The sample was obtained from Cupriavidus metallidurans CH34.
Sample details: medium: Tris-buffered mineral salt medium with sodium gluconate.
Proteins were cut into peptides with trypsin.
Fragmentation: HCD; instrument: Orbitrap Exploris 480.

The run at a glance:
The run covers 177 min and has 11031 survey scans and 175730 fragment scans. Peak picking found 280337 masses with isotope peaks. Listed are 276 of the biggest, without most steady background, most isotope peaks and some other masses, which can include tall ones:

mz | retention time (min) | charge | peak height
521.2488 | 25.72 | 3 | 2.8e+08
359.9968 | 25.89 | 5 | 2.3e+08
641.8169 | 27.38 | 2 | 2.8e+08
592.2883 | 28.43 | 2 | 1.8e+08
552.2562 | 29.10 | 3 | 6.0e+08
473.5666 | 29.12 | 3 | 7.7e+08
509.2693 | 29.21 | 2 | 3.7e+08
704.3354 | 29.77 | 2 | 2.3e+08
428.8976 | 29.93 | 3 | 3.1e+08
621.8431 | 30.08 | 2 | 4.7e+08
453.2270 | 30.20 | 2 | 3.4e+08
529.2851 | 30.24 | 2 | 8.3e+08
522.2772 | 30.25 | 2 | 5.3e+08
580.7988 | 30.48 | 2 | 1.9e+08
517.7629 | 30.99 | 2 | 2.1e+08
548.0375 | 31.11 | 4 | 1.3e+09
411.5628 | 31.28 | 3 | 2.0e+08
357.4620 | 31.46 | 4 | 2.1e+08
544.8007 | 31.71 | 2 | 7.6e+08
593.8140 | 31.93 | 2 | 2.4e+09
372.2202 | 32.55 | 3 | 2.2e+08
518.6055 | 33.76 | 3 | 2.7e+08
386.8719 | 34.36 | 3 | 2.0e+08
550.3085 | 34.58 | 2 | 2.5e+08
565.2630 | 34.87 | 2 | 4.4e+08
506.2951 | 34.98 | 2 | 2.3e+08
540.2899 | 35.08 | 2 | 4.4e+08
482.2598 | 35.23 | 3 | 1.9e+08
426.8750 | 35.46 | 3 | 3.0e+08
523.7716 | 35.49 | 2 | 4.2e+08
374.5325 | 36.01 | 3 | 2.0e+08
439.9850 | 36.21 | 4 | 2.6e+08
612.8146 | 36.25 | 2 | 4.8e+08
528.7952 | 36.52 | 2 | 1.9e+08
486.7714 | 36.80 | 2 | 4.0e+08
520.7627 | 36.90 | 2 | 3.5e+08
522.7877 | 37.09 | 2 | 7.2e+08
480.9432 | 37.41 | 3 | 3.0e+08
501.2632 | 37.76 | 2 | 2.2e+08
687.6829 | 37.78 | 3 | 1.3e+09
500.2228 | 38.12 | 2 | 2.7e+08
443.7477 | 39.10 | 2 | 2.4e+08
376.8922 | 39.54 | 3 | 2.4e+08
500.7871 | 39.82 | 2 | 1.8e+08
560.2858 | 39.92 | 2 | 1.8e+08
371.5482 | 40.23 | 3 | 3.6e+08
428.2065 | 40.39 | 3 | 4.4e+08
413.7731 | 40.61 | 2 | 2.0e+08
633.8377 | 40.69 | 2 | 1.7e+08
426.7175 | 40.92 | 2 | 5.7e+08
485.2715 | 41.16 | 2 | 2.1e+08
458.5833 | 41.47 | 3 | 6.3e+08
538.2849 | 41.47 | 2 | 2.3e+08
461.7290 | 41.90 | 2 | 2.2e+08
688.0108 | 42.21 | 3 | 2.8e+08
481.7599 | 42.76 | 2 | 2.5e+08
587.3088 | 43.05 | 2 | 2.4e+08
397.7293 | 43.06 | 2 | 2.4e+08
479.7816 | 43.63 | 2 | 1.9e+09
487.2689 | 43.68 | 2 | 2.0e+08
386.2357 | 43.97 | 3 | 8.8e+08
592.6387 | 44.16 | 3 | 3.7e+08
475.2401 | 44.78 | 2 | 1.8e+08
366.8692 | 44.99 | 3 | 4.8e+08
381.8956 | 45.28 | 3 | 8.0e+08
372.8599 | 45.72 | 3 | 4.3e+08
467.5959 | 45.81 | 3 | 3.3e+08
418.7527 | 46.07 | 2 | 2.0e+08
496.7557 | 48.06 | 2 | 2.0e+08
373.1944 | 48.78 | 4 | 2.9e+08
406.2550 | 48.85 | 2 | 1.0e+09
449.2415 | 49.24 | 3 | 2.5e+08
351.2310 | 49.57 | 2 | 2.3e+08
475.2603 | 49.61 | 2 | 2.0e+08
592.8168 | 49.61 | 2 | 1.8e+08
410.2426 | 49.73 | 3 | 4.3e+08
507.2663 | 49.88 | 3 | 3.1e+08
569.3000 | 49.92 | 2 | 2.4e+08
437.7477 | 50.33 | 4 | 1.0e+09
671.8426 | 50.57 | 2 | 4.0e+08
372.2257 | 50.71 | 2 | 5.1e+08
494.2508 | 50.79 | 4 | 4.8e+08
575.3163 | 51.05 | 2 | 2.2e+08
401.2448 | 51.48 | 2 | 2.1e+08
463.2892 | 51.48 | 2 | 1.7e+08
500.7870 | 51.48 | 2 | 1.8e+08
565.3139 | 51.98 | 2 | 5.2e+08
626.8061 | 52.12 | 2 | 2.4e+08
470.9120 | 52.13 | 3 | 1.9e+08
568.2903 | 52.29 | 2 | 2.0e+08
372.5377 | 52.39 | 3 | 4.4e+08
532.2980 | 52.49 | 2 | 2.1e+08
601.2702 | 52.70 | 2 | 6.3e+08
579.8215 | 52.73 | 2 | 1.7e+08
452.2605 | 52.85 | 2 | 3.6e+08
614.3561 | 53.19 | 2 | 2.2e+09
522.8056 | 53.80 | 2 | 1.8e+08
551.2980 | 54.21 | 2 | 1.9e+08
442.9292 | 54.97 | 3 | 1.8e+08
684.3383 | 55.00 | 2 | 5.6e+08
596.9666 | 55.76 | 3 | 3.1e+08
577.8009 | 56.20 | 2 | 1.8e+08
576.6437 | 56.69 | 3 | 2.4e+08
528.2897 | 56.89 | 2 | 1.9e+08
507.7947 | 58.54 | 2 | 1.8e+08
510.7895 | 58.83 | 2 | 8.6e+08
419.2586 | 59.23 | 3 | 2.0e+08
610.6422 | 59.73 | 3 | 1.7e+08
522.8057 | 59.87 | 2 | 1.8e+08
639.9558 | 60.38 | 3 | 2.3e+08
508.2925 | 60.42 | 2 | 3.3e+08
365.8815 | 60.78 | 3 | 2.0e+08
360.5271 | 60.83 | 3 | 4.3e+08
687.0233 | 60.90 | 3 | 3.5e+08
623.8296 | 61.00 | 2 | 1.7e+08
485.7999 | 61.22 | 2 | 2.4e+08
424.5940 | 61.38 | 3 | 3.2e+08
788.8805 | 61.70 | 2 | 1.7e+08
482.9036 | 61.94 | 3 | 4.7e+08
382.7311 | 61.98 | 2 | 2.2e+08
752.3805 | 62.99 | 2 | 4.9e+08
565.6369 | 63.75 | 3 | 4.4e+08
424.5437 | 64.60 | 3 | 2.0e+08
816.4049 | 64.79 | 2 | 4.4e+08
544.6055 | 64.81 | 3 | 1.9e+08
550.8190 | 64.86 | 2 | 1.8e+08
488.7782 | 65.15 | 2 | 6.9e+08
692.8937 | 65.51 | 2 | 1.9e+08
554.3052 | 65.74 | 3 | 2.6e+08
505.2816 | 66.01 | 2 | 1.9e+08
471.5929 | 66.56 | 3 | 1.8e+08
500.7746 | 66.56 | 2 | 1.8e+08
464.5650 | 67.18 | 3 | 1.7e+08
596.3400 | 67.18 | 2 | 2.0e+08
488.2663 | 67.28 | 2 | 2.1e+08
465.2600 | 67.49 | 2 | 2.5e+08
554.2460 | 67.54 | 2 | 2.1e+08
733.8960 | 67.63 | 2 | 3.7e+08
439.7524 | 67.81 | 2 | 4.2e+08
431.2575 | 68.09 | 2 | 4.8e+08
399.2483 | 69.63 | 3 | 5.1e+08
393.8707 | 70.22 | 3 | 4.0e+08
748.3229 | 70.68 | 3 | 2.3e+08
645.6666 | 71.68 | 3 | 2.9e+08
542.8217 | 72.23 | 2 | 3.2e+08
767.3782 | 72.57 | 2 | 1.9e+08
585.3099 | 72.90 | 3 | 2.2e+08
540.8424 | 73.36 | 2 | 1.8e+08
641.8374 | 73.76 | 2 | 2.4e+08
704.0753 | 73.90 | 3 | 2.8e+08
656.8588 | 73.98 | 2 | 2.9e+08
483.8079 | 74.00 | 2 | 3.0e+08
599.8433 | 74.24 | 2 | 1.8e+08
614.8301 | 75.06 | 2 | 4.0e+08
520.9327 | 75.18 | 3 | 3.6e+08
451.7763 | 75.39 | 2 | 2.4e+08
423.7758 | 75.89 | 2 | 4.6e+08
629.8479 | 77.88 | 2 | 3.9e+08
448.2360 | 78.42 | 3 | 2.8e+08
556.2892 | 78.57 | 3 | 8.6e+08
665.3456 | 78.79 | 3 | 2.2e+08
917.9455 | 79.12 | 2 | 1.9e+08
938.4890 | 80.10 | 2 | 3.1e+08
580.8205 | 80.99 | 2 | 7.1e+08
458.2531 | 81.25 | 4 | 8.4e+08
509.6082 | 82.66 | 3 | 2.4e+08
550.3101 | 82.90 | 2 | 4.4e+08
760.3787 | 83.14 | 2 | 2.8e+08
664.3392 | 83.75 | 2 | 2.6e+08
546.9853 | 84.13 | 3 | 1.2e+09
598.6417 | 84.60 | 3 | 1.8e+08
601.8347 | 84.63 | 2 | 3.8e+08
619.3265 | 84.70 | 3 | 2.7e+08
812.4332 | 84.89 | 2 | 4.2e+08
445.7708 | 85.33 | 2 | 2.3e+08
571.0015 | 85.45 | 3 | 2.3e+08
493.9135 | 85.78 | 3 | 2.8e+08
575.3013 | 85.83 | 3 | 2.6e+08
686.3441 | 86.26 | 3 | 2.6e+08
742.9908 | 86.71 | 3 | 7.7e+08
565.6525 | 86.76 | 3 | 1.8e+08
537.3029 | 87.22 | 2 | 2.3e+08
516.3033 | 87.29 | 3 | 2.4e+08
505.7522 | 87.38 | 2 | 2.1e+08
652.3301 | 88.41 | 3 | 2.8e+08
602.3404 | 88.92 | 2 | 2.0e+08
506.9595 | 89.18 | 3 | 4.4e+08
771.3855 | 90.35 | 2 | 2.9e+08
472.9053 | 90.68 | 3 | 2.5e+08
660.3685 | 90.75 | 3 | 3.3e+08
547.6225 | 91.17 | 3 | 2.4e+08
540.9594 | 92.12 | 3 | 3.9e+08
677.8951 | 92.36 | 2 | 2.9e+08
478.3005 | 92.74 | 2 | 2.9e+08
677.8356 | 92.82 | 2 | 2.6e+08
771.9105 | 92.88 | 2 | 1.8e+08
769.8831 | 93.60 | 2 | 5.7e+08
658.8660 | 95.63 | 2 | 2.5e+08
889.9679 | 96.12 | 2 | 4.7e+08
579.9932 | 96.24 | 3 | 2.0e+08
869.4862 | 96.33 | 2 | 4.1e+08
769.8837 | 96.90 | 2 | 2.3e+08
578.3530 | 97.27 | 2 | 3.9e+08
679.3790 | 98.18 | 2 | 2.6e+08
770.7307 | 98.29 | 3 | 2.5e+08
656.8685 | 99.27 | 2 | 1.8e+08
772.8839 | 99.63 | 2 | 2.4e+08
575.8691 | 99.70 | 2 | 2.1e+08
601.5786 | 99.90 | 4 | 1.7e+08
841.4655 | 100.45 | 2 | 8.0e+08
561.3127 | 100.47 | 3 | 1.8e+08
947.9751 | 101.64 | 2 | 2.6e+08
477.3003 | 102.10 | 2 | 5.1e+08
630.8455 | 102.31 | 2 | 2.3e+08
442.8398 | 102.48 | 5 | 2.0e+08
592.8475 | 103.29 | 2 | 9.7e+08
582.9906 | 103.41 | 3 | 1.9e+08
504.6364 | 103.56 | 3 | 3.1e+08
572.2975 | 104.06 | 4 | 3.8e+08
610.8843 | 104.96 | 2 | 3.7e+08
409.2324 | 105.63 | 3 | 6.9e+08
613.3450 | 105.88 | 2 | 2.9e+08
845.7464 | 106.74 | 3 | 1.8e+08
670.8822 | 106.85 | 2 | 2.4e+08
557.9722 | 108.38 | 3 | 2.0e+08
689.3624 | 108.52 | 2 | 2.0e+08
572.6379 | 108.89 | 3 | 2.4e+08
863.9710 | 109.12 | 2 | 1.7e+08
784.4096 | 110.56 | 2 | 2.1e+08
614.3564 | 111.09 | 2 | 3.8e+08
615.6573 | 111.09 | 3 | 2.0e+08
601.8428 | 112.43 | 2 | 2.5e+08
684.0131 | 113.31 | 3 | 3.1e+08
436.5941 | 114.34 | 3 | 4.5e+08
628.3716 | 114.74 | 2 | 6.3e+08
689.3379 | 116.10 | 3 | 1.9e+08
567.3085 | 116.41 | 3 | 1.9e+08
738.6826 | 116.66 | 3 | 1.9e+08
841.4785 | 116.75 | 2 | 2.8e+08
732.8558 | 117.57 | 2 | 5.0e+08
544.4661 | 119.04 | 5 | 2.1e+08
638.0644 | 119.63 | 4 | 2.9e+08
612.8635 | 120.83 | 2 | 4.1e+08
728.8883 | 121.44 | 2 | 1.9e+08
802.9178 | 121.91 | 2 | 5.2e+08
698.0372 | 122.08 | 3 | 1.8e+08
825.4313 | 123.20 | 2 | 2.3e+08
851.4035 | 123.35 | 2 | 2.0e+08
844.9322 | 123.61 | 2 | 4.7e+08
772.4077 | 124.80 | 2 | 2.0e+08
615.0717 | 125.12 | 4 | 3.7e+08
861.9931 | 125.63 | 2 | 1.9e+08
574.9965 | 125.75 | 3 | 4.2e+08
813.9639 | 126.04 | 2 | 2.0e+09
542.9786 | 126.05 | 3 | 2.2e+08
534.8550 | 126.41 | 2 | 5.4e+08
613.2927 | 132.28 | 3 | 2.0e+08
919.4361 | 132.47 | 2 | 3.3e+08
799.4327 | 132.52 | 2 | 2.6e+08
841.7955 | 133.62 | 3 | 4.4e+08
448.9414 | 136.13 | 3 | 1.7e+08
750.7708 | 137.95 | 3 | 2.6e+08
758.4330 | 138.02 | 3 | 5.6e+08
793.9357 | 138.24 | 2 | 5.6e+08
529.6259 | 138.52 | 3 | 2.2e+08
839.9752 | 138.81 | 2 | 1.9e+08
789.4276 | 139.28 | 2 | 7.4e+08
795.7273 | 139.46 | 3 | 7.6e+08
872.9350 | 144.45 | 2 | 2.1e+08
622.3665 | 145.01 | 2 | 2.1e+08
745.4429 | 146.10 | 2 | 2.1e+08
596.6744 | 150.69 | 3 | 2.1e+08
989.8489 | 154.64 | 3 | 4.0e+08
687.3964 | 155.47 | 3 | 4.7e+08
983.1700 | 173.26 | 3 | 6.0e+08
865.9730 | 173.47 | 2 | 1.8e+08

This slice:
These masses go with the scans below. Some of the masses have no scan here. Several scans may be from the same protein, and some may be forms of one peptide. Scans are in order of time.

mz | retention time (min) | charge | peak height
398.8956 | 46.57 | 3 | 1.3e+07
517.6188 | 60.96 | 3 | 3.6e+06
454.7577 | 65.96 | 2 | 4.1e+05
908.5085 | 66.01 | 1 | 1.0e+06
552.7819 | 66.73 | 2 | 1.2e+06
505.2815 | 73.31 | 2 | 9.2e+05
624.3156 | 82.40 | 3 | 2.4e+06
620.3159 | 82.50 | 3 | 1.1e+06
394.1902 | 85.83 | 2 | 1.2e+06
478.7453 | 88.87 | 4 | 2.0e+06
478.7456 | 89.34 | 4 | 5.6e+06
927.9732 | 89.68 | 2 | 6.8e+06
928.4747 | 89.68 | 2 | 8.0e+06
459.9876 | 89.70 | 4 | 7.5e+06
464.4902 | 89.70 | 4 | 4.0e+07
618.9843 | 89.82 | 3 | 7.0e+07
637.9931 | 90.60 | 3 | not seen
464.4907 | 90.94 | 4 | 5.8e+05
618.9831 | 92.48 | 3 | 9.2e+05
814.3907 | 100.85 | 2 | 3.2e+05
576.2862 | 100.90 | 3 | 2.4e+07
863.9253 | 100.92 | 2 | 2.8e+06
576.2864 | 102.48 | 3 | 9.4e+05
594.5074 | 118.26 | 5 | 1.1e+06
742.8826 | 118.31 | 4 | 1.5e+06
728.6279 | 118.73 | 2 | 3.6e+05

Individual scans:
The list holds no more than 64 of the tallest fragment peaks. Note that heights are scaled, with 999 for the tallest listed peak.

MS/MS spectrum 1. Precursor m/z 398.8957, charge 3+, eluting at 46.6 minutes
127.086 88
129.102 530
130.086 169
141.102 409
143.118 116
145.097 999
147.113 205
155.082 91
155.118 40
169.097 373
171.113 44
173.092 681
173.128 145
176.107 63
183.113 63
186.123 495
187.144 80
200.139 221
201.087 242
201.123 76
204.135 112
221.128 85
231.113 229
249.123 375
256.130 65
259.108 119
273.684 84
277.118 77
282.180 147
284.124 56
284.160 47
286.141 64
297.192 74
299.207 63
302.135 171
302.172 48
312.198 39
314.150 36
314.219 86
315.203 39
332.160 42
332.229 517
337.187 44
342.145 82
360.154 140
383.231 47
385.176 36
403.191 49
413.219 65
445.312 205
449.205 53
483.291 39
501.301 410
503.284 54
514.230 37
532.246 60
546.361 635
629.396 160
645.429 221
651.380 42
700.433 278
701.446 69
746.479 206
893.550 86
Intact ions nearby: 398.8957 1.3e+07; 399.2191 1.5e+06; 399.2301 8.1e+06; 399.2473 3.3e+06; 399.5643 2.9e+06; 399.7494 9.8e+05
First choice: TAEFTVTLK[Carbamidomethyl]K
Est. probability: 75%
Could also be: something else (25%)
Source protein: Trigger factor (tig, Q1LM61), if the peptide is right
Peak identities:
147.11  y1+
332.23  y2+
445.31  y3+
546.36  y4+
273.68  y4++
645.43  y5+
746.48  y6+
893.55  y7+
173.09  b2+
302.14  b3+
449.21  b4+
129.10  y1-H2O+
130.09  y1-NH3+
314.22  y2-H2O+
315.20  y2-NH3+
503.28  y8-NH3++
155.08  b2-H2O+
284.12  b3-H2O+
145.10  a2+
173.13  internal TV-CO
183.11  internal TV-H2O
201.09  internal AE
201.12  internal TV
221.13  internal FT-CO
231.11  internal FT-H2O
249.12  internal FT
259.11  internal EF-H2O
277.12  internal EF
284.16  internal TVT-H2O
299.21  internal LK[Carbamidomethyl]
302.17  internal TVT

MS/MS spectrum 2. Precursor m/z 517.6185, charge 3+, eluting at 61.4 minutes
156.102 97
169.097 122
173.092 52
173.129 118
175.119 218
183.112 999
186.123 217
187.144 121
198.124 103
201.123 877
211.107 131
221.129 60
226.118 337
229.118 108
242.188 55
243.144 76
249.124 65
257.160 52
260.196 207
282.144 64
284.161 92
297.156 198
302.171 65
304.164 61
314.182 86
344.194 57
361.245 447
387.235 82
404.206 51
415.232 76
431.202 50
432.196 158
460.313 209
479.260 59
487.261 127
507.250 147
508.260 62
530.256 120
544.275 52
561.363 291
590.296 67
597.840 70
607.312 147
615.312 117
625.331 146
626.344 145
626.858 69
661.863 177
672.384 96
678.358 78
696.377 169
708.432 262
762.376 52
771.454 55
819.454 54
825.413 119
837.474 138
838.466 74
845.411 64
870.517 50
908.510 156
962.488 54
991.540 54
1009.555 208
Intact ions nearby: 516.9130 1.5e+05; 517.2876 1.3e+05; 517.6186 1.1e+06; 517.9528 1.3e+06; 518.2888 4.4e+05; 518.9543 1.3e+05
First choice: EVAGK[Carbamidomethyl]TAEFTVTLK
Est. probability: 75%
Could also be: something else (25%)
Source protein: Trigger factor (tig, Q1LM61), if the peptide is right
Peak identities:
260.20  y2+
361.25  y3+
460.31  y4+
561.36  y5+
708.43  y6+
837.47  y7+
908.51  y8+
1009.56  y9+
597.84  y10++
626.34  y11++
661.86  y12++
229.12  b2+
242.19  y2-H2O+
819.45  y7-H2O+
991.54  y9-H2O+
211.11  b2-H2O+
282.14  b3-H2O+
625.33  b6-H2O+
696.38  b7-H2O+
825.41  b8-H2O+
201.12  a2+
173.09  internal TA
221.13  internal FT-CO
243.14  internal GK[Carbamidomethyl]
249.12  internal FT
284.16  internal TVT-H2O
302.17  internal TVT
314.18  internal AGK[Carbamidomethyl]
344.19  internal GK[Carbamidomethyl]T
415.23  internal AGK[Carbamidomethyl]T

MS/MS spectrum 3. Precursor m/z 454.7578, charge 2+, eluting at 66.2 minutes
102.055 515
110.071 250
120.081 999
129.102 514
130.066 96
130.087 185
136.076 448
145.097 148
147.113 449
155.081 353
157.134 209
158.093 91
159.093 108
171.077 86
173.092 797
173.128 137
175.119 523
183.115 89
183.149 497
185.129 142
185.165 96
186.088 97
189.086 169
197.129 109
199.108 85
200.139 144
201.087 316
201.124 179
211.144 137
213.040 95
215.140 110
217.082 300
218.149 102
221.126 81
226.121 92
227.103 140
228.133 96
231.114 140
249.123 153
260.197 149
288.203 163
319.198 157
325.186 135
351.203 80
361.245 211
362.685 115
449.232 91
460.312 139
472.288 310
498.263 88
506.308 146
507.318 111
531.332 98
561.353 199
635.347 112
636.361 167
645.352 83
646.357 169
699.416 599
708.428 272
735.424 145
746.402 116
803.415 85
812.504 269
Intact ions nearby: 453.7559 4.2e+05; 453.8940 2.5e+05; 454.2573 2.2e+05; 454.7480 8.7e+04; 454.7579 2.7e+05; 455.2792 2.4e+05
First choice: AEFTVTLK
Est. probability: 99%
Could also be: none
Source protein: Trigger factor (tig, Q1LM61)
Peak identities:
147.11  y1+
260.20  y2+
361.25  y3+
460.31  y4+
708.43  y6+
201.09  b2+
129.10  y1-H2O+
130.09  y1-NH3+
173.09  a2+
102.06  Imm-E
120.08  Imm-F

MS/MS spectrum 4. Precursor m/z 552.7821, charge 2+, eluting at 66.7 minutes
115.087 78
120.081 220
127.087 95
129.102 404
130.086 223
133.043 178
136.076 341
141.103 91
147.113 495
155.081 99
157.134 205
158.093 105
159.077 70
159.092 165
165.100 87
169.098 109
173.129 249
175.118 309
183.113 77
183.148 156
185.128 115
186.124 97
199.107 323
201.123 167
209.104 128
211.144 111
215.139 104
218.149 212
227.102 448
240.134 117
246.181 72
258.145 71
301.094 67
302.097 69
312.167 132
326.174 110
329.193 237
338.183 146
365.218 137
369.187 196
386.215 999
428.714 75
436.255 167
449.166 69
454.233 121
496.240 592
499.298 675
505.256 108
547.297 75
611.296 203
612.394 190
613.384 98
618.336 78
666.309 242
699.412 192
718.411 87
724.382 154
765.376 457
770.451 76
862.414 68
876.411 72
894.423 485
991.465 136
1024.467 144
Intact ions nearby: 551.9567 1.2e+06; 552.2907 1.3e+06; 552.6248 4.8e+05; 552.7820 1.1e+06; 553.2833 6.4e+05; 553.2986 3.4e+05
First choice: LPEVDDAFAK
Est. probability: 99%
Could also be: none
Source protein: Trigger factor (tig, Q1LM61)
Peak identities:
147.11  y1+
218.15  y2+
365.22  y3+
436.26  y4+
666.31  y6+
765.38  y7+
894.42  y8+
991.47  y9+
496.24  y9++
211.14  b2+
129.10  y1-H2O+
130.09  y1-NH3+
201.12  y2-NH3+
876.41  y8-H2O+
183.15  a2+
302.10  internal DDA
449.17  internal DDAF
120.08  Imm-F

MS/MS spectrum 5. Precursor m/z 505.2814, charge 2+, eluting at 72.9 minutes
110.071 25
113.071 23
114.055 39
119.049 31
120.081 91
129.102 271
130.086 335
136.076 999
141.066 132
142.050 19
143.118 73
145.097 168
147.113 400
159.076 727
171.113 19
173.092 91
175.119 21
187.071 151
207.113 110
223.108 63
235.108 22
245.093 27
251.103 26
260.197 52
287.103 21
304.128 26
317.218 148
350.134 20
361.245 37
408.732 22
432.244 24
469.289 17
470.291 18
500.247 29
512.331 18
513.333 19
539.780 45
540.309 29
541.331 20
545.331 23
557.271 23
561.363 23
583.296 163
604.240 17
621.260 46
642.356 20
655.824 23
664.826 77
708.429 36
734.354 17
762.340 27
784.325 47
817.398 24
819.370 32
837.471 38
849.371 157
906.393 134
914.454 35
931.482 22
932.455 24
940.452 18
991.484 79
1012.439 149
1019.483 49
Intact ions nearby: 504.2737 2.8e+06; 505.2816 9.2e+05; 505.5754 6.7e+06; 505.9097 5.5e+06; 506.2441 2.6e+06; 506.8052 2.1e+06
Compared with scan 3, this peptide measures about 101.05 Da heavier. Recurring here: scan 3's y1+, y2+, y3+ and y6+. Moved by the same mass: scan 3's y4+ to 561.36 (y5+ here).
First choice: TAEFTVTLK
Est. probability: 99%
Could also be: none
Source protein: Trigger factor (tig, Q1LM61)
Peak identities:
147.11  y1+
260.20  y2+
361.25  y3+
561.36  y5+
708.43  y6+
837.47  y7+
173.09  b2+
129.10  y1-H2O+
130.09  y1-NH3+
145.10  a2+
120.08  Imm-F
Likely interfering peptide: DAYSFDRDIDGLK (3+, m/z 505.57): b2+ 187.07, y3+ 317.22, b3+ 350.13, y4+ 432.24, y5+ 545.33, y8+ 931.48

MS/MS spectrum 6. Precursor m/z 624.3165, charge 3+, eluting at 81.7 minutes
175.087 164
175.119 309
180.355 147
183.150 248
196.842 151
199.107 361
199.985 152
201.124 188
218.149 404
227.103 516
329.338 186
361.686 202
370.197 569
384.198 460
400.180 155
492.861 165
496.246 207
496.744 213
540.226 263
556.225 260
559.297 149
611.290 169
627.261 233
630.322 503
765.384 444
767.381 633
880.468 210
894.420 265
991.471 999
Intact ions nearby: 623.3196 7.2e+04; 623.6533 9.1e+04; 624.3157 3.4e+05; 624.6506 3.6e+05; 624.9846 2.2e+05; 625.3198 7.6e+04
First choice: KVEW[Oxidation]AHLPEVDDAFAK
Est. probability: 35%
Could also be: something else (65%)
Source protein: Trigger factor (tig, Q1LM61), if the peptide is right
Peak identities:
218.15  y2+
765.38  y7+
894.42  y8+
991.47  y9+
496.25  y9++
559.30  b4+
630.32  b5+
767.38  b6+
384.20  b6++
880.47  b7+
201.12  y2-NH3+
199.11  internal PE-CO
227.10  internal PE
556.23  internal PEVDD
627.26  internal PEVDDA
496.74  y9++ 13C

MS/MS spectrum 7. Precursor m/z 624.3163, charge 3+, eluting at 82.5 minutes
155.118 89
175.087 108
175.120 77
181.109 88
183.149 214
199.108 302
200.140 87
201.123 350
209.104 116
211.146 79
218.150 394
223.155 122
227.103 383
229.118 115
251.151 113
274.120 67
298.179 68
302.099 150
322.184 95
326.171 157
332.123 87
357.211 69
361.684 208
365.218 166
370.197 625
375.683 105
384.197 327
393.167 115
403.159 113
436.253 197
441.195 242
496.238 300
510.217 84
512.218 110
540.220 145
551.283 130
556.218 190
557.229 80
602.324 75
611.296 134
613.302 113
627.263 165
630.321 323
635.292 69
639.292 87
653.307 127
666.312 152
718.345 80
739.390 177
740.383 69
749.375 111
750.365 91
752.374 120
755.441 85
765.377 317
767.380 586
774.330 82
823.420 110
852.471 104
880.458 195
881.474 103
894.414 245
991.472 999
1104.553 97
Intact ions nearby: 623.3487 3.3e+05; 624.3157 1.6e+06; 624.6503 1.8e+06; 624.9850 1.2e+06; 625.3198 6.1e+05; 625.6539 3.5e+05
Relative to scan 4, the neutral mass is about 766.38 Da heavier. Recurring here: scan 4's y2+, y3+, y4+, y6+, y7+, y8+, y9+ and y9++.
First choice: KVEW[Oxidation]AHLPEVDDAFAK
Est. probability: 75%
Could also be: something else (25%)
Source protein: Trigger factor (tig, Q1LM61), if the peptide is right
Peak identities:
218.15  y2+
365.22  y3+
436.25  y4+
551.28  y5+
666.31  y6+
765.38  y7+
894.41  y8+
991.47  y9+
496.24  y9++
1104.55  y10+
357.21  b3+
630.32  b5+
767.38  b6+
384.20  b6++
880.46  b7+
718.35  b12++
200.14  y2-H2O+
201.12  y2-NH3+
211.15  b2-NH3+
613.30  b5-NH3+
749.38  b6-H2O+
750.37  b6-NH3+
375.68  b6-NH3++
602.32  a5+
739.39  a6+
852.47  a7+
181.11  internal AH-CO
199.11  internal PE-CO
209.10  internal AH
223.16  internal HL-CO
227.10  internal PE
229.12  internal VE
251.15  internal HL
274.12  internal W[Oxidation]A
302.10  internal DDA
322.18  internal AHL
326.17  internal PEV
332.12  internal EW[Oxidation]
403.16  internal EW[Oxidation]A
441.20  internal PEVD
540.22  internal EW[Oxidation]AH
627.26  internal PEVDDA

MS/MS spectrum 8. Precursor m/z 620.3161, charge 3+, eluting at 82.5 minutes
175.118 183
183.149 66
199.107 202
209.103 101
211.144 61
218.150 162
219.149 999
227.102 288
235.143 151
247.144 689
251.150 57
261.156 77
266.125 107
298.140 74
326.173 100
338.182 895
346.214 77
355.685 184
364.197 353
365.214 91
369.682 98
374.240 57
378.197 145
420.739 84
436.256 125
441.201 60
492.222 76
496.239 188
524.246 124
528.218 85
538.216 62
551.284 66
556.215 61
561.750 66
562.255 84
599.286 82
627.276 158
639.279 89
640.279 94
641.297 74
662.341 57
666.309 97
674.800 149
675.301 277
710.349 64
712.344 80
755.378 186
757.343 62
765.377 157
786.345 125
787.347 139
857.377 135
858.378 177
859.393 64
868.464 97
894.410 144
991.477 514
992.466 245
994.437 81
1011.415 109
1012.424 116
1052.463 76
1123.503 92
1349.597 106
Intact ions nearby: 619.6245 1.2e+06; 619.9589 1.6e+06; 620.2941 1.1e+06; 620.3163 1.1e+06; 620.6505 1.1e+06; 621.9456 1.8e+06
Relative to scan 4, the neutral mass is about 754.38 Da heavier. Shared peaks include that scan's y2+, y3+, y4+, y6+, y7+, y8+, y9+ and y9++.
First choice: KVEW[Trp->Kynurenin]AHLPEVDDAFAK
Est. probability: 85%
Could also be: something else (15%)
Source protein: Trigger factor (tig, Q1LM61)
Peak identities:
218.15  y2+
365.21  y3+
436.26  y4+
551.28  y5+
666.31  y6+
765.38  y7+
894.41  y8+
991.48  y9+
496.24  y9++
755.38  b6+
378.20  b6++
868.46  b7+
712.34  b12++
211.14  b2-NH3+
369.68  b6-NH3++
326.17  internal PEV
441.20  internal PEVD
528.22  internal EW[Trp->Kynurenin]AH

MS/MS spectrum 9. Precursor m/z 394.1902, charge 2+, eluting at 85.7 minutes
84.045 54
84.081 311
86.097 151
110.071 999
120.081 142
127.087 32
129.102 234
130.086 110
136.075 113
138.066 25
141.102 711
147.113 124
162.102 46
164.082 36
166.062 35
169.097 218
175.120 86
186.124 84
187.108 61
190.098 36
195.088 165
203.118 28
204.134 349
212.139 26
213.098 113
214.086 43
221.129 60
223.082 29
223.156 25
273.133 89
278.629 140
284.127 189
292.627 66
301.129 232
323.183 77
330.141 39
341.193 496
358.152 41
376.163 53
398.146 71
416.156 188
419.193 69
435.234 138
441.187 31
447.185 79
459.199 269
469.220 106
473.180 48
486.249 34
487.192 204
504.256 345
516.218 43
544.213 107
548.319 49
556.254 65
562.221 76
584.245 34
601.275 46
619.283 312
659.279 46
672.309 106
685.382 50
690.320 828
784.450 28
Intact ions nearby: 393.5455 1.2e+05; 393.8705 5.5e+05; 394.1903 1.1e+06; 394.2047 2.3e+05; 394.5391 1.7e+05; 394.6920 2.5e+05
First choice: PADYHGK
Est. probability: 99%
Could also be: none
Source protein: Trigger factor (tig, Q1LM61)
Peak identities:
147.11  y1+
204.13  y2+
341.19  y3+
504.26  y4+
619.28  y5+
690.32  y6+
169.10  b2+
284.13  b3+
447.19  b4+
584.25  b5+
292.63  b5++
129.10  y1-H2O+
130.09  y1-NH3+
186.12  y2-H2O+
187.11  y2-NH3+
323.18  y3-H2O+
486.25  y4-H2O+
601.28  y5-H2O+
672.31  y6-H2O+
141.10  a2+
419.19  a4+
556.25  a5+
195.09  internal HG
273.13  internal YH-CO
301.13  internal YH
358.15  internal YHG
416.16  internal DYH
473.18  internal DYHG
487.19  internal ADYH
84.08  Imm-K-NH3
110.07  Imm-H
136.08  Imm-Y

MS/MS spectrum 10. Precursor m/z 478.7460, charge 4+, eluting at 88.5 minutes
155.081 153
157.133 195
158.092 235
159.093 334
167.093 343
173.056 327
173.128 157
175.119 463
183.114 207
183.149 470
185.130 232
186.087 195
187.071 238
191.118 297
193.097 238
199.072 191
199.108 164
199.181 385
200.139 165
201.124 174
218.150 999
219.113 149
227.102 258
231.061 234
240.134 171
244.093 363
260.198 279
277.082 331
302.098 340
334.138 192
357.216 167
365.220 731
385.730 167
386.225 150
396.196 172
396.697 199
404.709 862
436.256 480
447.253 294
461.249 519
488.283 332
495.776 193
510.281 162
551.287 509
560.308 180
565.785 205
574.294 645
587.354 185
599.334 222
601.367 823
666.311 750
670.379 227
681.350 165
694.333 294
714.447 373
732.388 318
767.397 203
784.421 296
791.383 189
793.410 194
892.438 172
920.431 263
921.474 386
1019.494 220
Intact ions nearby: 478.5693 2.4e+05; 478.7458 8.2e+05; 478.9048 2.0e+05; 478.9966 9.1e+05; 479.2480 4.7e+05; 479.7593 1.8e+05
Relative to scan 8, this peptide measures about 53.03 Da heavier. The peaks in common include that scan's y2+, y3+, y4+, y5+ and y6+. Moved by the same mass, divided by the ion's charge: scan 8's b6++ to 404.71.
First choice: KVEWAH[Carbamidomethyl]LPEVDDAFAK
Est. probability: 60%
Could also be: K[Carbamidomethyl]VEWAHLPEVDDAFAK (10%); something else (30%)
The fragments leave the site open.
Source protein: Trigger factor (tig, Q1LM61), if the peptide is right
Peak identities (first sequence):
218.15  y2+
365.22  y3+
183.11  y3++
436.26  y4+
551.29  y5+
666.31  y6+
892.44  y15++
357.22  b3+
404.71  b6++
461.25  b7++
574.29  b9++
681.35  b11++
200.14  y2-H2O+
201.12  y2-NH3+
791.38  b6-NH3+
396.20  b6-NH3++
565.79  b9-NH3++
302.10  internal DDA
334.14  internal DAF
159.09  Imm-W

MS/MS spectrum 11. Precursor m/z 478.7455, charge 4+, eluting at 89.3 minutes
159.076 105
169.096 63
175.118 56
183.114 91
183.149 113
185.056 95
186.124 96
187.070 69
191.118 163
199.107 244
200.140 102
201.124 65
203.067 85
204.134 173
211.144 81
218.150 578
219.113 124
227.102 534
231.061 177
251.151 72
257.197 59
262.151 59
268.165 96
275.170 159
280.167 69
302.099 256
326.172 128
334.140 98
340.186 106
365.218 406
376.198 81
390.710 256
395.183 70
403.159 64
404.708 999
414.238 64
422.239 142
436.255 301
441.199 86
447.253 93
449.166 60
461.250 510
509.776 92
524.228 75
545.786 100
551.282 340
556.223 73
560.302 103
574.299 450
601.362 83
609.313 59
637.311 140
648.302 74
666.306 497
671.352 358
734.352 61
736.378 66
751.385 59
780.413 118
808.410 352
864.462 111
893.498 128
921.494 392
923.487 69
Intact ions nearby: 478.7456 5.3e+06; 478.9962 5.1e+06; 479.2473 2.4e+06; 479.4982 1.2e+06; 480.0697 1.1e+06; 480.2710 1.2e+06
Against scan 8, this peptide measures about 53.03 Da heavier. The peaks in common include that scan's y2+, y3+, y4+, y5+ and y6+. Moved by the same mass, divided by the ion's charge: scan 8's b6+ to 808.41, b6++ to 404.71, b7+ to 921.49.
First choice: K[Carbamidomethyl]VEWAHLPEVDDAFAK
Est. probability: 70%
Could also be: [Carbamidomethyl]-KVEWAHLPEVDDAFAK (20%)
The fragments leave the site open.
Source protein: Trigger factor (tig, Q1LM61)
Peak identities (first sequence):
218.15  y2+
365.22  y3+
183.11  y3++
436.26  y4+
551.28  y5+
666.31  y6+
414.24  b3+
671.35  b5+
808.41  b6+
404.71  b6++
921.49  b7+
461.25  b7++
509.78  b8++
340.19  b8+++
574.30  b9++
200.14  y2-H2O+
201.12  y2-NH3+
648.30  y6-H2O+
268.17  b2-NH3+
199.11  b3-NH3++
257.20  a2+
780.41  a6+
893.50  a7+
159.08  internal DA-CO
183.15  internal LP-CO
187.07  internal DA
191.12  internal AF-CO
203.07  internal DD-CO
211.14  internal LP
219.11  internal AF
227.10  internal PE
231.06  internal DD
251.15  internal HL
302.10  internal DDA
326.17  internal PEV
334.14  internal DAF
395.18  internal WAH
441.20  internal PEVD
449.17  internal DDAF
524.23  internal EWAH
556.22  internal PEVDD

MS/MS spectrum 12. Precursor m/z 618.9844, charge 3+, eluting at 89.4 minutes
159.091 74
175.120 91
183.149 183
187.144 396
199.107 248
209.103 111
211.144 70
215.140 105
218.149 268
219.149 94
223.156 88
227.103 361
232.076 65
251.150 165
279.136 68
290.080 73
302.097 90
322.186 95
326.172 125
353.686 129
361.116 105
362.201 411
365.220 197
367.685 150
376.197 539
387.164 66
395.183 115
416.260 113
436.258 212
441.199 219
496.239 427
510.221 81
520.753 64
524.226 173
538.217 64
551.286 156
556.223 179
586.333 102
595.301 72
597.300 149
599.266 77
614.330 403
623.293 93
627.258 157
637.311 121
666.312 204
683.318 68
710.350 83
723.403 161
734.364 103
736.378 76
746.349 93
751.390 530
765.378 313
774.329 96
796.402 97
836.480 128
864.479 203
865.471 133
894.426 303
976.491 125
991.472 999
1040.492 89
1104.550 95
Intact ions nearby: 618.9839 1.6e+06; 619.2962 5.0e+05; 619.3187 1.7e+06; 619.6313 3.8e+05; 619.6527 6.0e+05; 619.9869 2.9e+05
Compared with scan 8, this peptide measures about 4.00 Da lighter. Recurring here: scan 8's y3+, y4+, y5+, y6+, y7+, y8+, y9+ and y9++. Shifted by that mass, divided by the ion's charge: scan 8's b6+ to 751.39, b6++ to 376.20, b7+ to 864.48, b12++ to 710.35.
First choice: KVEWAHLPEVDDAFAK
Est. probability: 99%
Could also be: none
Source protein: Trigger factor (tig, Q1LM61)
Peak identities:
218.15  y2+
365.22  y3+
436.26  y4+
551.29  y5+
666.31  y6+
765.38  y7+
894.43  y8+
991.47  y9+
496.24  y9++
1104.55  y10+
614.33  b5+
751.39  b6+
376.20  b6++
864.48  b7+
710.35  b12++
211.14  b2-NH3+
597.30  b5-NH3+
734.36  b6-NH3+
367.69  b6-NH3++
586.33  a5+
836.48  a7+
199.11  internal PE-CO
209.10  internal AH
223.16  internal HL-CO
227.10  internal PE
251.15  internal HL
302.10  internal DDA
322.19  internal AHL
326.17  internal PEV
387.16  internal EWA
395.18  internal WAH
441.20  internal PEVD
524.23  internal EWAH
556.22  internal PEVDD
159.09  Imm-W

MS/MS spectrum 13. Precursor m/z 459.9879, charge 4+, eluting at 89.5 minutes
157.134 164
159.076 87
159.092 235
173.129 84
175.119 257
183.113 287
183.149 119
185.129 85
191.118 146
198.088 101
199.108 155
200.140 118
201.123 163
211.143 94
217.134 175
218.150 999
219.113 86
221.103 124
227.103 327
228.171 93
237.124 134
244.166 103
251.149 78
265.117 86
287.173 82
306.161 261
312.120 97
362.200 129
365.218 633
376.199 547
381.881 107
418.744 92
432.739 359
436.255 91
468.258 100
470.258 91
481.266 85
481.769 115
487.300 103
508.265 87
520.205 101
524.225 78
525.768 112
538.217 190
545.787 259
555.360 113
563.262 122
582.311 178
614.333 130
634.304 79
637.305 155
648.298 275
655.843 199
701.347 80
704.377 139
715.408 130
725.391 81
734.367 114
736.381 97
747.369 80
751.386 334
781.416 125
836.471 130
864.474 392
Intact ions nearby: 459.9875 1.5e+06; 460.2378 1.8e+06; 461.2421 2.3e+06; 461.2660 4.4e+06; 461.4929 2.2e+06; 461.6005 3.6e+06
First choice: KVEWAHLPEVD[Dehydrated]DAFAK
Est. probability: 45%
Could also be: KVEWAHLPEVDD[Dehydrated]AFAK (45%)
The fragments leave the site open.
Source protein: Trigger factor (tig, Q1LM61)
Peak identities (first sequence):
218.15  y2+
365.22  y3+
183.11  y3++
436.26  y4+
648.30  y6+
747.37  y7+
228.17  b2+
614.33  b5+
751.39  b6+
376.20  b6++
864.47  b7+
432.74  b7++
481.27  b8++
545.79  b9++
701.35  b12++
200.14  y2-H2O+
201.12  y2-NH3+
211.14  b2-NH3+
734.37  b6-NH3+
191.12  internal AF-CO
199.11  internal PE-CO
219.11  internal AF
227.10  internal PE
251.15  internal HL
312.12  internal VD[Dehydrated]D
508.27  internal WAHL
524.23  internal EWAH
538.22  internal PEVD[Dehydrated]D
159.09  Imm-W

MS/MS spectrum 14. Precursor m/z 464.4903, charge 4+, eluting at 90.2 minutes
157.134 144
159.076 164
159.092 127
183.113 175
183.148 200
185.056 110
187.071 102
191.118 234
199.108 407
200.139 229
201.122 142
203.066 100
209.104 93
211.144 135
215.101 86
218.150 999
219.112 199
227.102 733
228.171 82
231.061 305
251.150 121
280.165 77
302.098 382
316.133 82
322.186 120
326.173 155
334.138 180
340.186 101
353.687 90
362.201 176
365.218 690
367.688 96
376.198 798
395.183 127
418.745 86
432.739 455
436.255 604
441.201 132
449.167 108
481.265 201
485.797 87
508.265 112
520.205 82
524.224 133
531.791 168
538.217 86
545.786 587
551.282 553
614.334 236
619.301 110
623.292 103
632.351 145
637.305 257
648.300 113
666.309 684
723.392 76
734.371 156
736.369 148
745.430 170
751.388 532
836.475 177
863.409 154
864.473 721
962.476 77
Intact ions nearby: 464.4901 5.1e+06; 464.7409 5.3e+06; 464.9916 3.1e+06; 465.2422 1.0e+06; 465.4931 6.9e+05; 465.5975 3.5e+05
The same neutral mass as scan 12, at another charge. Recurring here: scan 12's b6+, b6++, b7+, y2+, y3+, y4+, y5+ and y6+.
First choice: KVEWAHLPEVDDAFAK
Est. probability: 99%
Could also be: none
Source protein: Trigger factor (tig, Q1LM61)
Peak identities:
218.15  y2+
365.22  y3+
183.11  y3++
436.26  y4+
551.28  y5+
666.31  y6+
228.17  b2+
614.33  b5+
751.39  b6+
376.20  b6++
864.47  b7+
432.74  b7++
481.27  b8++
545.79  b9++
200.14  y2-H2O+
201.12  y2-NH3+
648.30  y6-H2O+
211.14  b2-NH3+
340.19  b3-NH3+
367.69  b6-NH3++
723.39  a6+
836.48  a7+
159.08  internal DA-CO
187.07  internal DA
191.12  internal AF-CO
199.11  internal PE-CO
203.07  internal DD-CO
209.10  internal AH
215.10  internal VD
219.11  internal AF
227.10  internal PE
231.06  internal DD
251.15  internal HL
302.10  internal DDA
322.19  internal AHL
326.17  internal PEV
334.14  internal DAF
395.18  internal WAH
441.20  internal PEVD
449.17  internal DDAF
508.27  internal WAHL
524.22  internal EWAH
159.09  Imm-W

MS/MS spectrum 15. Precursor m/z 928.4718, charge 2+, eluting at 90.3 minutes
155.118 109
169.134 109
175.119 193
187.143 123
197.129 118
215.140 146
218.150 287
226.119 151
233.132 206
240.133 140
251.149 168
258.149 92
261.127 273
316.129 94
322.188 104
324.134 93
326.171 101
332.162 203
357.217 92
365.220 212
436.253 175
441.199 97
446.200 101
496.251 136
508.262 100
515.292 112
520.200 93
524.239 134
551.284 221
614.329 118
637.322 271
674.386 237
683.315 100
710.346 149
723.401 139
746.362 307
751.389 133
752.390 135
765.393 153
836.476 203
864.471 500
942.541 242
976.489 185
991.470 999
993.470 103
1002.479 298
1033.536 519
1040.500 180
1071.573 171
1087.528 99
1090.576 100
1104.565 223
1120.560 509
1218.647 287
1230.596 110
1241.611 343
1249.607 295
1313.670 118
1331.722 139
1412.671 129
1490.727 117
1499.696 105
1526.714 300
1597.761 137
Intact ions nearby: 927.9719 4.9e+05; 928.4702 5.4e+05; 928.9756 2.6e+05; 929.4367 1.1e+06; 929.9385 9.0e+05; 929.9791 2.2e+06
First choice: KVEWAHLPEVDDAFAK via the M+1 peak
Est. probability: 99%
Could also be: none
Source protein: Trigger factor (tig, Q1LM61)
Peak identities:
218.15  y2+
365.22  y3+
436.25  y4+
551.28  y5+
991.47  y9+
1104.57  y10+
1241.61  y11+
357.22  b3+
614.33  b5+
751.39  b6+
864.47  b7+
1090.58  b9+
710.35  b12++
1490.73  b13+
1087.53  y10-NH3+
836.48  a7+
322.19  internal AHL
326.17  internal PEV
441.20  internal PEVD
752.39  b6+ 13C

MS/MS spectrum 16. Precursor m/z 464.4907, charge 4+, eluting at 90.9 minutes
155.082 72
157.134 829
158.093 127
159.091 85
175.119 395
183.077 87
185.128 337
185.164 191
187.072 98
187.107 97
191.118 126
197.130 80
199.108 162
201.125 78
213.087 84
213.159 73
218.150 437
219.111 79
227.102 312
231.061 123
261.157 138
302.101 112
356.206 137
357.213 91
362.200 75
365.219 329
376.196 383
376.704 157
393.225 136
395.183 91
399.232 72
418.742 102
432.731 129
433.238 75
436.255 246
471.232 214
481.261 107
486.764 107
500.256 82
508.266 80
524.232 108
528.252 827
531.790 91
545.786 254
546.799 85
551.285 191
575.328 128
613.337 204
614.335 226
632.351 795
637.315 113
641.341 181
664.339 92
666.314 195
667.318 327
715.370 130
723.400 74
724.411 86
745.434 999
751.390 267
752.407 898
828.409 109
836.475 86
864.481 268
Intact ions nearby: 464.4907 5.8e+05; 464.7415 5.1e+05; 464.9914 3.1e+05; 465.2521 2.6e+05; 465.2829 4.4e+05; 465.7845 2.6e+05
Same precursor as scan 14. Recurring here: that scan's b7+, b8++, b9++, y2+, y3+, y4+, y5+ and y6+.
First choice: KVEWAHLPEVDDAFAK
Est. probability: 99%
Could also be: none
Source protein: Trigger factor (tig, Q1LM61)
Peak identities:
218.15  y2+
365.22  y3+
436.26  y4+
551.29  y5+
666.31  y6+
500.26  y13+++
357.21  b3+
614.34  b5+
751.39  b6+
376.20  b6++
864.48  b7+
481.26  b8++
545.79  b9++
201.13  y2-NH3+
723.40  a6+
836.48  a7+
302.10  internal DDA
395.18  internal WAH
508.27  internal WAHL
159.09  Imm-W

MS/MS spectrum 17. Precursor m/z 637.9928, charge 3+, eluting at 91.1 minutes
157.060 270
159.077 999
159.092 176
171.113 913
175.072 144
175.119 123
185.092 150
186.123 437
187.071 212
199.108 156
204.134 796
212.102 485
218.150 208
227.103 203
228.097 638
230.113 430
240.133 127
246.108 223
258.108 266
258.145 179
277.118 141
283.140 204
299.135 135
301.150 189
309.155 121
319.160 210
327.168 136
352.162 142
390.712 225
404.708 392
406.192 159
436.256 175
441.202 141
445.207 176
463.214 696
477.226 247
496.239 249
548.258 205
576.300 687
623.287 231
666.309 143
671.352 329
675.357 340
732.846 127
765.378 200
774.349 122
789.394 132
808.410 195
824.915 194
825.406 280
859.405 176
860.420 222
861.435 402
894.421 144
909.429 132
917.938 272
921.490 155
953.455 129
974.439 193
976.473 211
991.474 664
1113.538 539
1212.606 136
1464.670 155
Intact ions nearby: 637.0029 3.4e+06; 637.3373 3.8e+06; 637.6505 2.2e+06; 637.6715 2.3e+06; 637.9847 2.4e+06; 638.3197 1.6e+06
Relative to scan 16, the neutral mass is about 57.02 Da heavier. The peaks in common include scan 16's y2+, y4+ and y6+. Shifted by that mass, divided by the ion's charge: that scan's b5+ to 671.35, b6+ to 808.41, b6++ to 404.71, b7+ to 921.49.
First choice: K[Carbamidomethyl]VEWAHLPEVDDAFAK
Est. probability: 85%
Could also be: [Carbamidomethyl]-KVEWAHLPEVDDAFAK (5%)
The fragments leave the site open.
Source protein: Trigger factor (tig, Q1LM61)
Peak identities (first sequence):
218.15  y2+
436.26  y4+
666.31  y6+
765.38  y7+
894.42  y8+
991.47  y9+
496.24  y9++
671.35  b5+
808.41  b6+
404.71  b6++
921.49  b7+
974.44  y9-NH3+
199.11  b3-NH3++
159.09  Imm-W

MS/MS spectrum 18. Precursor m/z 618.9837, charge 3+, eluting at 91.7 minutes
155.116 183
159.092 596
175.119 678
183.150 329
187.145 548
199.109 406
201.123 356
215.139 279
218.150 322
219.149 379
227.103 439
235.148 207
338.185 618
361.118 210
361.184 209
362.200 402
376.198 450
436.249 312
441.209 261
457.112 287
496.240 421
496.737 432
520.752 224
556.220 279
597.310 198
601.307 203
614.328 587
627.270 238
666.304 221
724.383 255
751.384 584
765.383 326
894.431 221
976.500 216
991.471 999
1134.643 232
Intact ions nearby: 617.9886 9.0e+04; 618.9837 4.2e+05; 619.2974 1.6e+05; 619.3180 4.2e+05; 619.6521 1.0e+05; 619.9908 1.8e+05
Same precursor as scan 12, but 2 min later. The peaks in common include scan 12's b6++, y2+, y4+, y6+, y7+, y8+, y9+ and y9++.
First choice: KVEWAHLPEVDDAFAK
Est. probability: 99%
Could also be: none
Source protein: Trigger factor (tig, Q1LM61)
Peak identities:
218.15  y2+
436.25  y4+
666.30  y6+
765.38  y7+
894.43  y8+
991.47  y9+
496.24  y9++
614.33  b5+
751.38  b6+
376.20  b6++
201.12  y2-NH3+
597.31  b5-NH3+
199.11  internal PE-CO
227.10  internal PE
159.09  Imm-W
496.74  y9++ 13C

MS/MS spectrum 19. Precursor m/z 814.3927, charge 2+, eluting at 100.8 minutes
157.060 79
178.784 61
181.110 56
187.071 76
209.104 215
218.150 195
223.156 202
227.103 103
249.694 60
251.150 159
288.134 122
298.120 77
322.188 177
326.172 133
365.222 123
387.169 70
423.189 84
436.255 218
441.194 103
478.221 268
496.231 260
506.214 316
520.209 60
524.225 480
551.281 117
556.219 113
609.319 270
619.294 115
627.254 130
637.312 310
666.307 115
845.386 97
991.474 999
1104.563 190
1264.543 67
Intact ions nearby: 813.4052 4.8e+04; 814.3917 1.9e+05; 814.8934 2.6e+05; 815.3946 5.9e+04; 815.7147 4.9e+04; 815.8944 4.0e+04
Compared with scan 18, the neutral mass is about 227.16 Da lighter. Shared peaks include scan 18's y2+, y4+, y6+, y9+ and y9++. Shifted by that mass: scan 18's b5+ to 387.17 (b3+ here), b6+ to 524.23 (b4+ here).
First choice: EWAHLPEVDDAFAK
Est. probability: 99%
Could also be: none
Source protein: Trigger factor (tig, Q1LM61)
Peak identities:
218.15  y2+
365.22  y3+
436.26  y4+
551.28  y5+
666.31  y6+
991.47  y9+
496.23  y9++
1104.56  y10+
387.17  b3+
524.23  b4+
637.31  b5+
298.12  b2-H2O+
506.21  b4-H2O+
619.29  b5-H2O+
845.39  b7-H2O+
288.13  a2+
181.11  internal AH-CO
187.07  internal DA
209.10  internal AH
223.16  internal HL-CO
227.10  internal PE
251.15  internal HL
322.19  internal AHL
326.17  internal PEV

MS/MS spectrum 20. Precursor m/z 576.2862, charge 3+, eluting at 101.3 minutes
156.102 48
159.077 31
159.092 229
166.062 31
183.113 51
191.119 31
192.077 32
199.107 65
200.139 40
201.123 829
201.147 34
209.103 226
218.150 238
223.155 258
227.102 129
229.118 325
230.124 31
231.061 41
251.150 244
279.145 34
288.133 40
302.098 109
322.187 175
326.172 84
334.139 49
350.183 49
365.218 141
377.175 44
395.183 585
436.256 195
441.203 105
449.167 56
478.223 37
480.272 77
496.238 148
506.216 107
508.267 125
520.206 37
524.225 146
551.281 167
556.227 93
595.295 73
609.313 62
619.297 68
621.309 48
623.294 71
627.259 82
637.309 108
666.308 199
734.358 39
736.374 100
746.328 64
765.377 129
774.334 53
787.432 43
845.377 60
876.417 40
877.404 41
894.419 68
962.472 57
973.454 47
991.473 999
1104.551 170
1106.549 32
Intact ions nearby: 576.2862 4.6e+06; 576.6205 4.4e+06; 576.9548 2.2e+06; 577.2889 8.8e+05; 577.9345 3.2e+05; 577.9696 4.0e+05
Compared with scan 19, the neutral mass is about 99.07 Da heavier. The peaks in common include that scan's y2+, y3+, y4+, y5+, y6+, y9+, y9++ and y10+. Moved by the same mass: scan 19's b4+ to 623.29 (b5+ here), b5+ to 736.37 (b6+ here).
First choice: VEWAHLPEVDDAFAK
Est. probability: 99%
Could also be: none
Source protein: Trigger factor (tig, Q1LM61)
Peak identities:
218.15  y2+
365.22  y3+
183.11  y3++
436.26  y4+
551.28  y5+
666.31  y6+
765.38  y7+
894.42  y8+
991.47  y9+
496.24  y9++
1104.55  y10+
621.31  y11++
229.12  b2+
623.29  b5+
736.37  b6+
962.47  b8+
200.14  y2-H2O+
876.42  y8-H2O+
973.45  y9-H2O+
201.12  a2+
595.30  a5+
199.11  internal PE-CO
209.10  internal AH
223.16  internal HL-CO
227.10  internal PE
231.06  internal DD
251.15  internal HL
302.10  internal DDA
322.19  internal AHL
326.17  internal PEV
334.14  internal DAF
395.18  internal WAH
449.17  internal DDAF
508.27  internal WAHL
524.23  internal EWAH
556.23  internal PEVDD
627.26  internal PEVDDA
159.09  Imm-W

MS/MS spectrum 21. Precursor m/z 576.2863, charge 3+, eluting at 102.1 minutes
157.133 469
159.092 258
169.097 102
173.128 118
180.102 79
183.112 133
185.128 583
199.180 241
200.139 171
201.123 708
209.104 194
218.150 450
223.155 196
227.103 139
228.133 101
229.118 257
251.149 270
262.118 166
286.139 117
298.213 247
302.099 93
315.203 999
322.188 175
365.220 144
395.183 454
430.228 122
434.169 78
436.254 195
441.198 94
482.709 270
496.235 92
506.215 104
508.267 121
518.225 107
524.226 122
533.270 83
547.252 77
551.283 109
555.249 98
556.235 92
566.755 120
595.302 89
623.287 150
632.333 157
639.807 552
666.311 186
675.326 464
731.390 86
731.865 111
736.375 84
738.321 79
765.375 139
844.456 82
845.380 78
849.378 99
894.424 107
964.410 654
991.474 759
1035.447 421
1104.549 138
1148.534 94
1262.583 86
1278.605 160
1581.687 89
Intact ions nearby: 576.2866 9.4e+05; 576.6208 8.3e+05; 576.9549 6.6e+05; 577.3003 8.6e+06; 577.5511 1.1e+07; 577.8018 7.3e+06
Same precursor as scan 20. The peaks in common include scan 20's y4+, y5+, y6+, y7+, y8+, y9+, y9++ and y10+.
First choice: VEWAHLPEVDDAFAK
Est. probability: 99%
Could also be: none
Source protein: Trigger factor (tig, Q1LM61)
Peak identities:
218.15  y2+
365.22  y3+
183.11  y3++
436.25  y4+
551.28  y5+
666.31  y6+
765.38  y7+
894.42  y8+
991.47  y9+
496.24  y9++
1104.55  y10+
229.12  b2+
623.29  b5+
736.38  b6+
200.14  y2-H2O+
533.27  y5-H2O+
201.12  a2+
302.10  internal DDA
322.19  internal AHL
395.18  internal WAH
441.20  internal PEVD
508.27  internal WAHL
524.23  internal EWAH
159.09  Imm-W

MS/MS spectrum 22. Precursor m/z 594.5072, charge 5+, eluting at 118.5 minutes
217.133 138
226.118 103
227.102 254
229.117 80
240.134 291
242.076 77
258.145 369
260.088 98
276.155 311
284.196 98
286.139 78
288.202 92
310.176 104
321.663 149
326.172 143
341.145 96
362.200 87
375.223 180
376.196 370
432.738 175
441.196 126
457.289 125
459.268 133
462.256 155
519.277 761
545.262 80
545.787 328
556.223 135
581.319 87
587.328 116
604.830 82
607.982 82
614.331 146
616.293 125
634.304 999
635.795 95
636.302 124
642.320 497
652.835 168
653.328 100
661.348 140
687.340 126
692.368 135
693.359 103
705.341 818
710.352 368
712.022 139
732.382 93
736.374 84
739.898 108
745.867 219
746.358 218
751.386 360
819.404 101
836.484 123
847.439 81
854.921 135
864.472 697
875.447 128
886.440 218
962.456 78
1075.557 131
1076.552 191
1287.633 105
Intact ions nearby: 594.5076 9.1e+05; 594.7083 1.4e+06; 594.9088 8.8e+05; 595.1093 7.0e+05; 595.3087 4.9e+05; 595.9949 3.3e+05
Compared with scan 16, this peptide measures about 1113.57 Da heavier. The peaks in common include that scan's b5+, b6+, b6++, b7+ and b9++.
First choice: KVEWAHLPEVDDAFAK[Carbamidomethyl]SLGIADGSVEK
Est. probability: 90%
Could also be: none
Source protein: Trigger factor (tig, Q1LM61)
Peak identities:
276.16  y2+
375.22  y3+
462.26  y4+
519.28  y5+
634.30  y6+
705.34  y7+
875.45  y9+
1075.56  y11+
739.90  y14++
614.33  b5+
751.39  b6+
376.20  b6++
864.47  b7+
432.74  b7++
545.79  b9++
652.84  b11++
710.35  b12++
745.87  b13++
819.40  b14++
854.92  b15++
258.15  y2-H2O+
616.29  y6-H2O+
847.44  b7-NH3+
1287.63  b11-NH3+
227.10  internal PE
229.12  internal VE
242.08  internal DGS-H2O
260.09  internal DGS
284.20  internal LGI
326.17  internal PEV
441.20  internal PEVD
556.22  internal PEVDD

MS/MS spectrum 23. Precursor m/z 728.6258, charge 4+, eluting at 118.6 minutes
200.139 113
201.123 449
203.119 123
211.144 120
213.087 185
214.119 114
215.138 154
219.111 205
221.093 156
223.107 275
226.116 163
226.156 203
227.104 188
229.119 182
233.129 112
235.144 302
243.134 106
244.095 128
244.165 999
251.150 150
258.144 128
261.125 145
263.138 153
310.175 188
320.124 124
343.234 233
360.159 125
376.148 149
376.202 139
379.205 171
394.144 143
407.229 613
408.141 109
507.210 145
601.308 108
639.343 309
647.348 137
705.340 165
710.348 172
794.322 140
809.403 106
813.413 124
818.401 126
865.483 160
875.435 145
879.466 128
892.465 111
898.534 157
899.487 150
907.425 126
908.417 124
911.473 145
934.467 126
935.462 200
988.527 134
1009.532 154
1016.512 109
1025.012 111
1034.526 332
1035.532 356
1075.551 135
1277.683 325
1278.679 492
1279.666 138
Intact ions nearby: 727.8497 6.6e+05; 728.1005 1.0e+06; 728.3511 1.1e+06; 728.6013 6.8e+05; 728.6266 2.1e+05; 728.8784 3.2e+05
Against scan 22, the neutral mass is about 57.03 Da lighter. The peaks in common include scan 22's b6++, b12++, y7+, y9+ and y11+.
First choice: KVEWAHLPEVDDAFAKSLGIADGSVEK
Est. probability: 80%
Could also be: something else (20%)
Source protein: Trigger factor (tig, Q1LM61), if the peptide is right
Peak identities:
705.34  y7+
875.44  y9+
988.53  y10+
1075.55  y11+
911.47  y18++
376.20  b6++
710.35  b12++
879.47  b25+++
258.14  y2-H2O+
211.14  b2-NH3+

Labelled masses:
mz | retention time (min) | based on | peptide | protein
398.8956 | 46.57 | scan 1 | TAEFTVTLK[Carbamidomethyl]K (uncertain) | tig, if the peptide is right
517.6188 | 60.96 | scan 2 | EVAGK[Carbamidomethyl]TAEFTVTLK (uncertain) | tig, if the peptide is right
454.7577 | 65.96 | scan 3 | AEFTVTLK | tig
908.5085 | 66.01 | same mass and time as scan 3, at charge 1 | AEFTVTLK | tig
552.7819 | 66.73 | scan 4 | LPEVDDAFAK | tig
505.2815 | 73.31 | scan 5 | TAEFTVTLK | tig
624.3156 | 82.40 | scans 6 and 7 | KVEW[Oxidation]AHLPEVDDAFAK (uncertain) | tig, if the peptide is right
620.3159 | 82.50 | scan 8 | KVEW[Trp->Kynurenin]AHLPEVDDAFAK | tig
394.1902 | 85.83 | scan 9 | PADYHGK | tig
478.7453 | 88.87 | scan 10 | KVEWAH[Carbamidomethyl]LPEVDDAFAK (uncertain) | tig, if the peptide is right
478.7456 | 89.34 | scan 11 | K[Carbamidomethyl]VEWAHLPEVDDAFAK (site uncertain) | tig
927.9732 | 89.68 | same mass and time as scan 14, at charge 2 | KVEWAHLPEVDDAFAK | tig
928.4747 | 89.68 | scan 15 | KVEWAHLPEVDDAFAK via the M+1 peak | tig
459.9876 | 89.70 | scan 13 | KVEWAHLPEVD[Dehydrated]DAFAK (site uncertain) | tig
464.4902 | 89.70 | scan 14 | KVEWAHLPEVDDAFAK | tig
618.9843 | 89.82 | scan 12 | KVEWAHLPEVDDAFAK | tig
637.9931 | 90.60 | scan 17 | K[Carbamidomethyl]VEWAHLPEVDDAFAK (site uncertain) | tig
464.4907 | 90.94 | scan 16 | KVEWAHLPEVDDAFAK | tig
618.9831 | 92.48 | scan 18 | KVEWAHLPEVDDAFAK | tig
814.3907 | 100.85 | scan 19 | EWAHLPEVDDAFAK | tig
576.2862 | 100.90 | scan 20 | VEWAHLPEVDDAFAK | tig
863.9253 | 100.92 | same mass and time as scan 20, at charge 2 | VEWAHLPEVDDAFAK | tig
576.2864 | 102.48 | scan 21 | VEWAHLPEVDDAFAK | tig
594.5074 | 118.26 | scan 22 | KVEWAHLPEVDDAFAK[Carbamidomethyl]SLGIADGSVEK | tig
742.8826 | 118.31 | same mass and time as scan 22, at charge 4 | KVEWAHLPEVDDAFAK[Carbamidomethyl]SLGIADGSVEK | tig
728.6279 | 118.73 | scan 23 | KVEWAHLPEVDDAFAKSLGIADGSVEK (uncertain) | tig, if the peptide is right

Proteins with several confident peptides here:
- Scans 3, 4, 5, 8, 9, 11, 12, 13, 14, 15, 16, 17, 18, 19, 20, 21 and 22: 8 peptides of Trigger factor (tig, Q1LM61). These scans cover residues 230-236 and 242-277 of its 449 residues. Scans 1, 2, 6, 7, 10 and 23 may belong here too.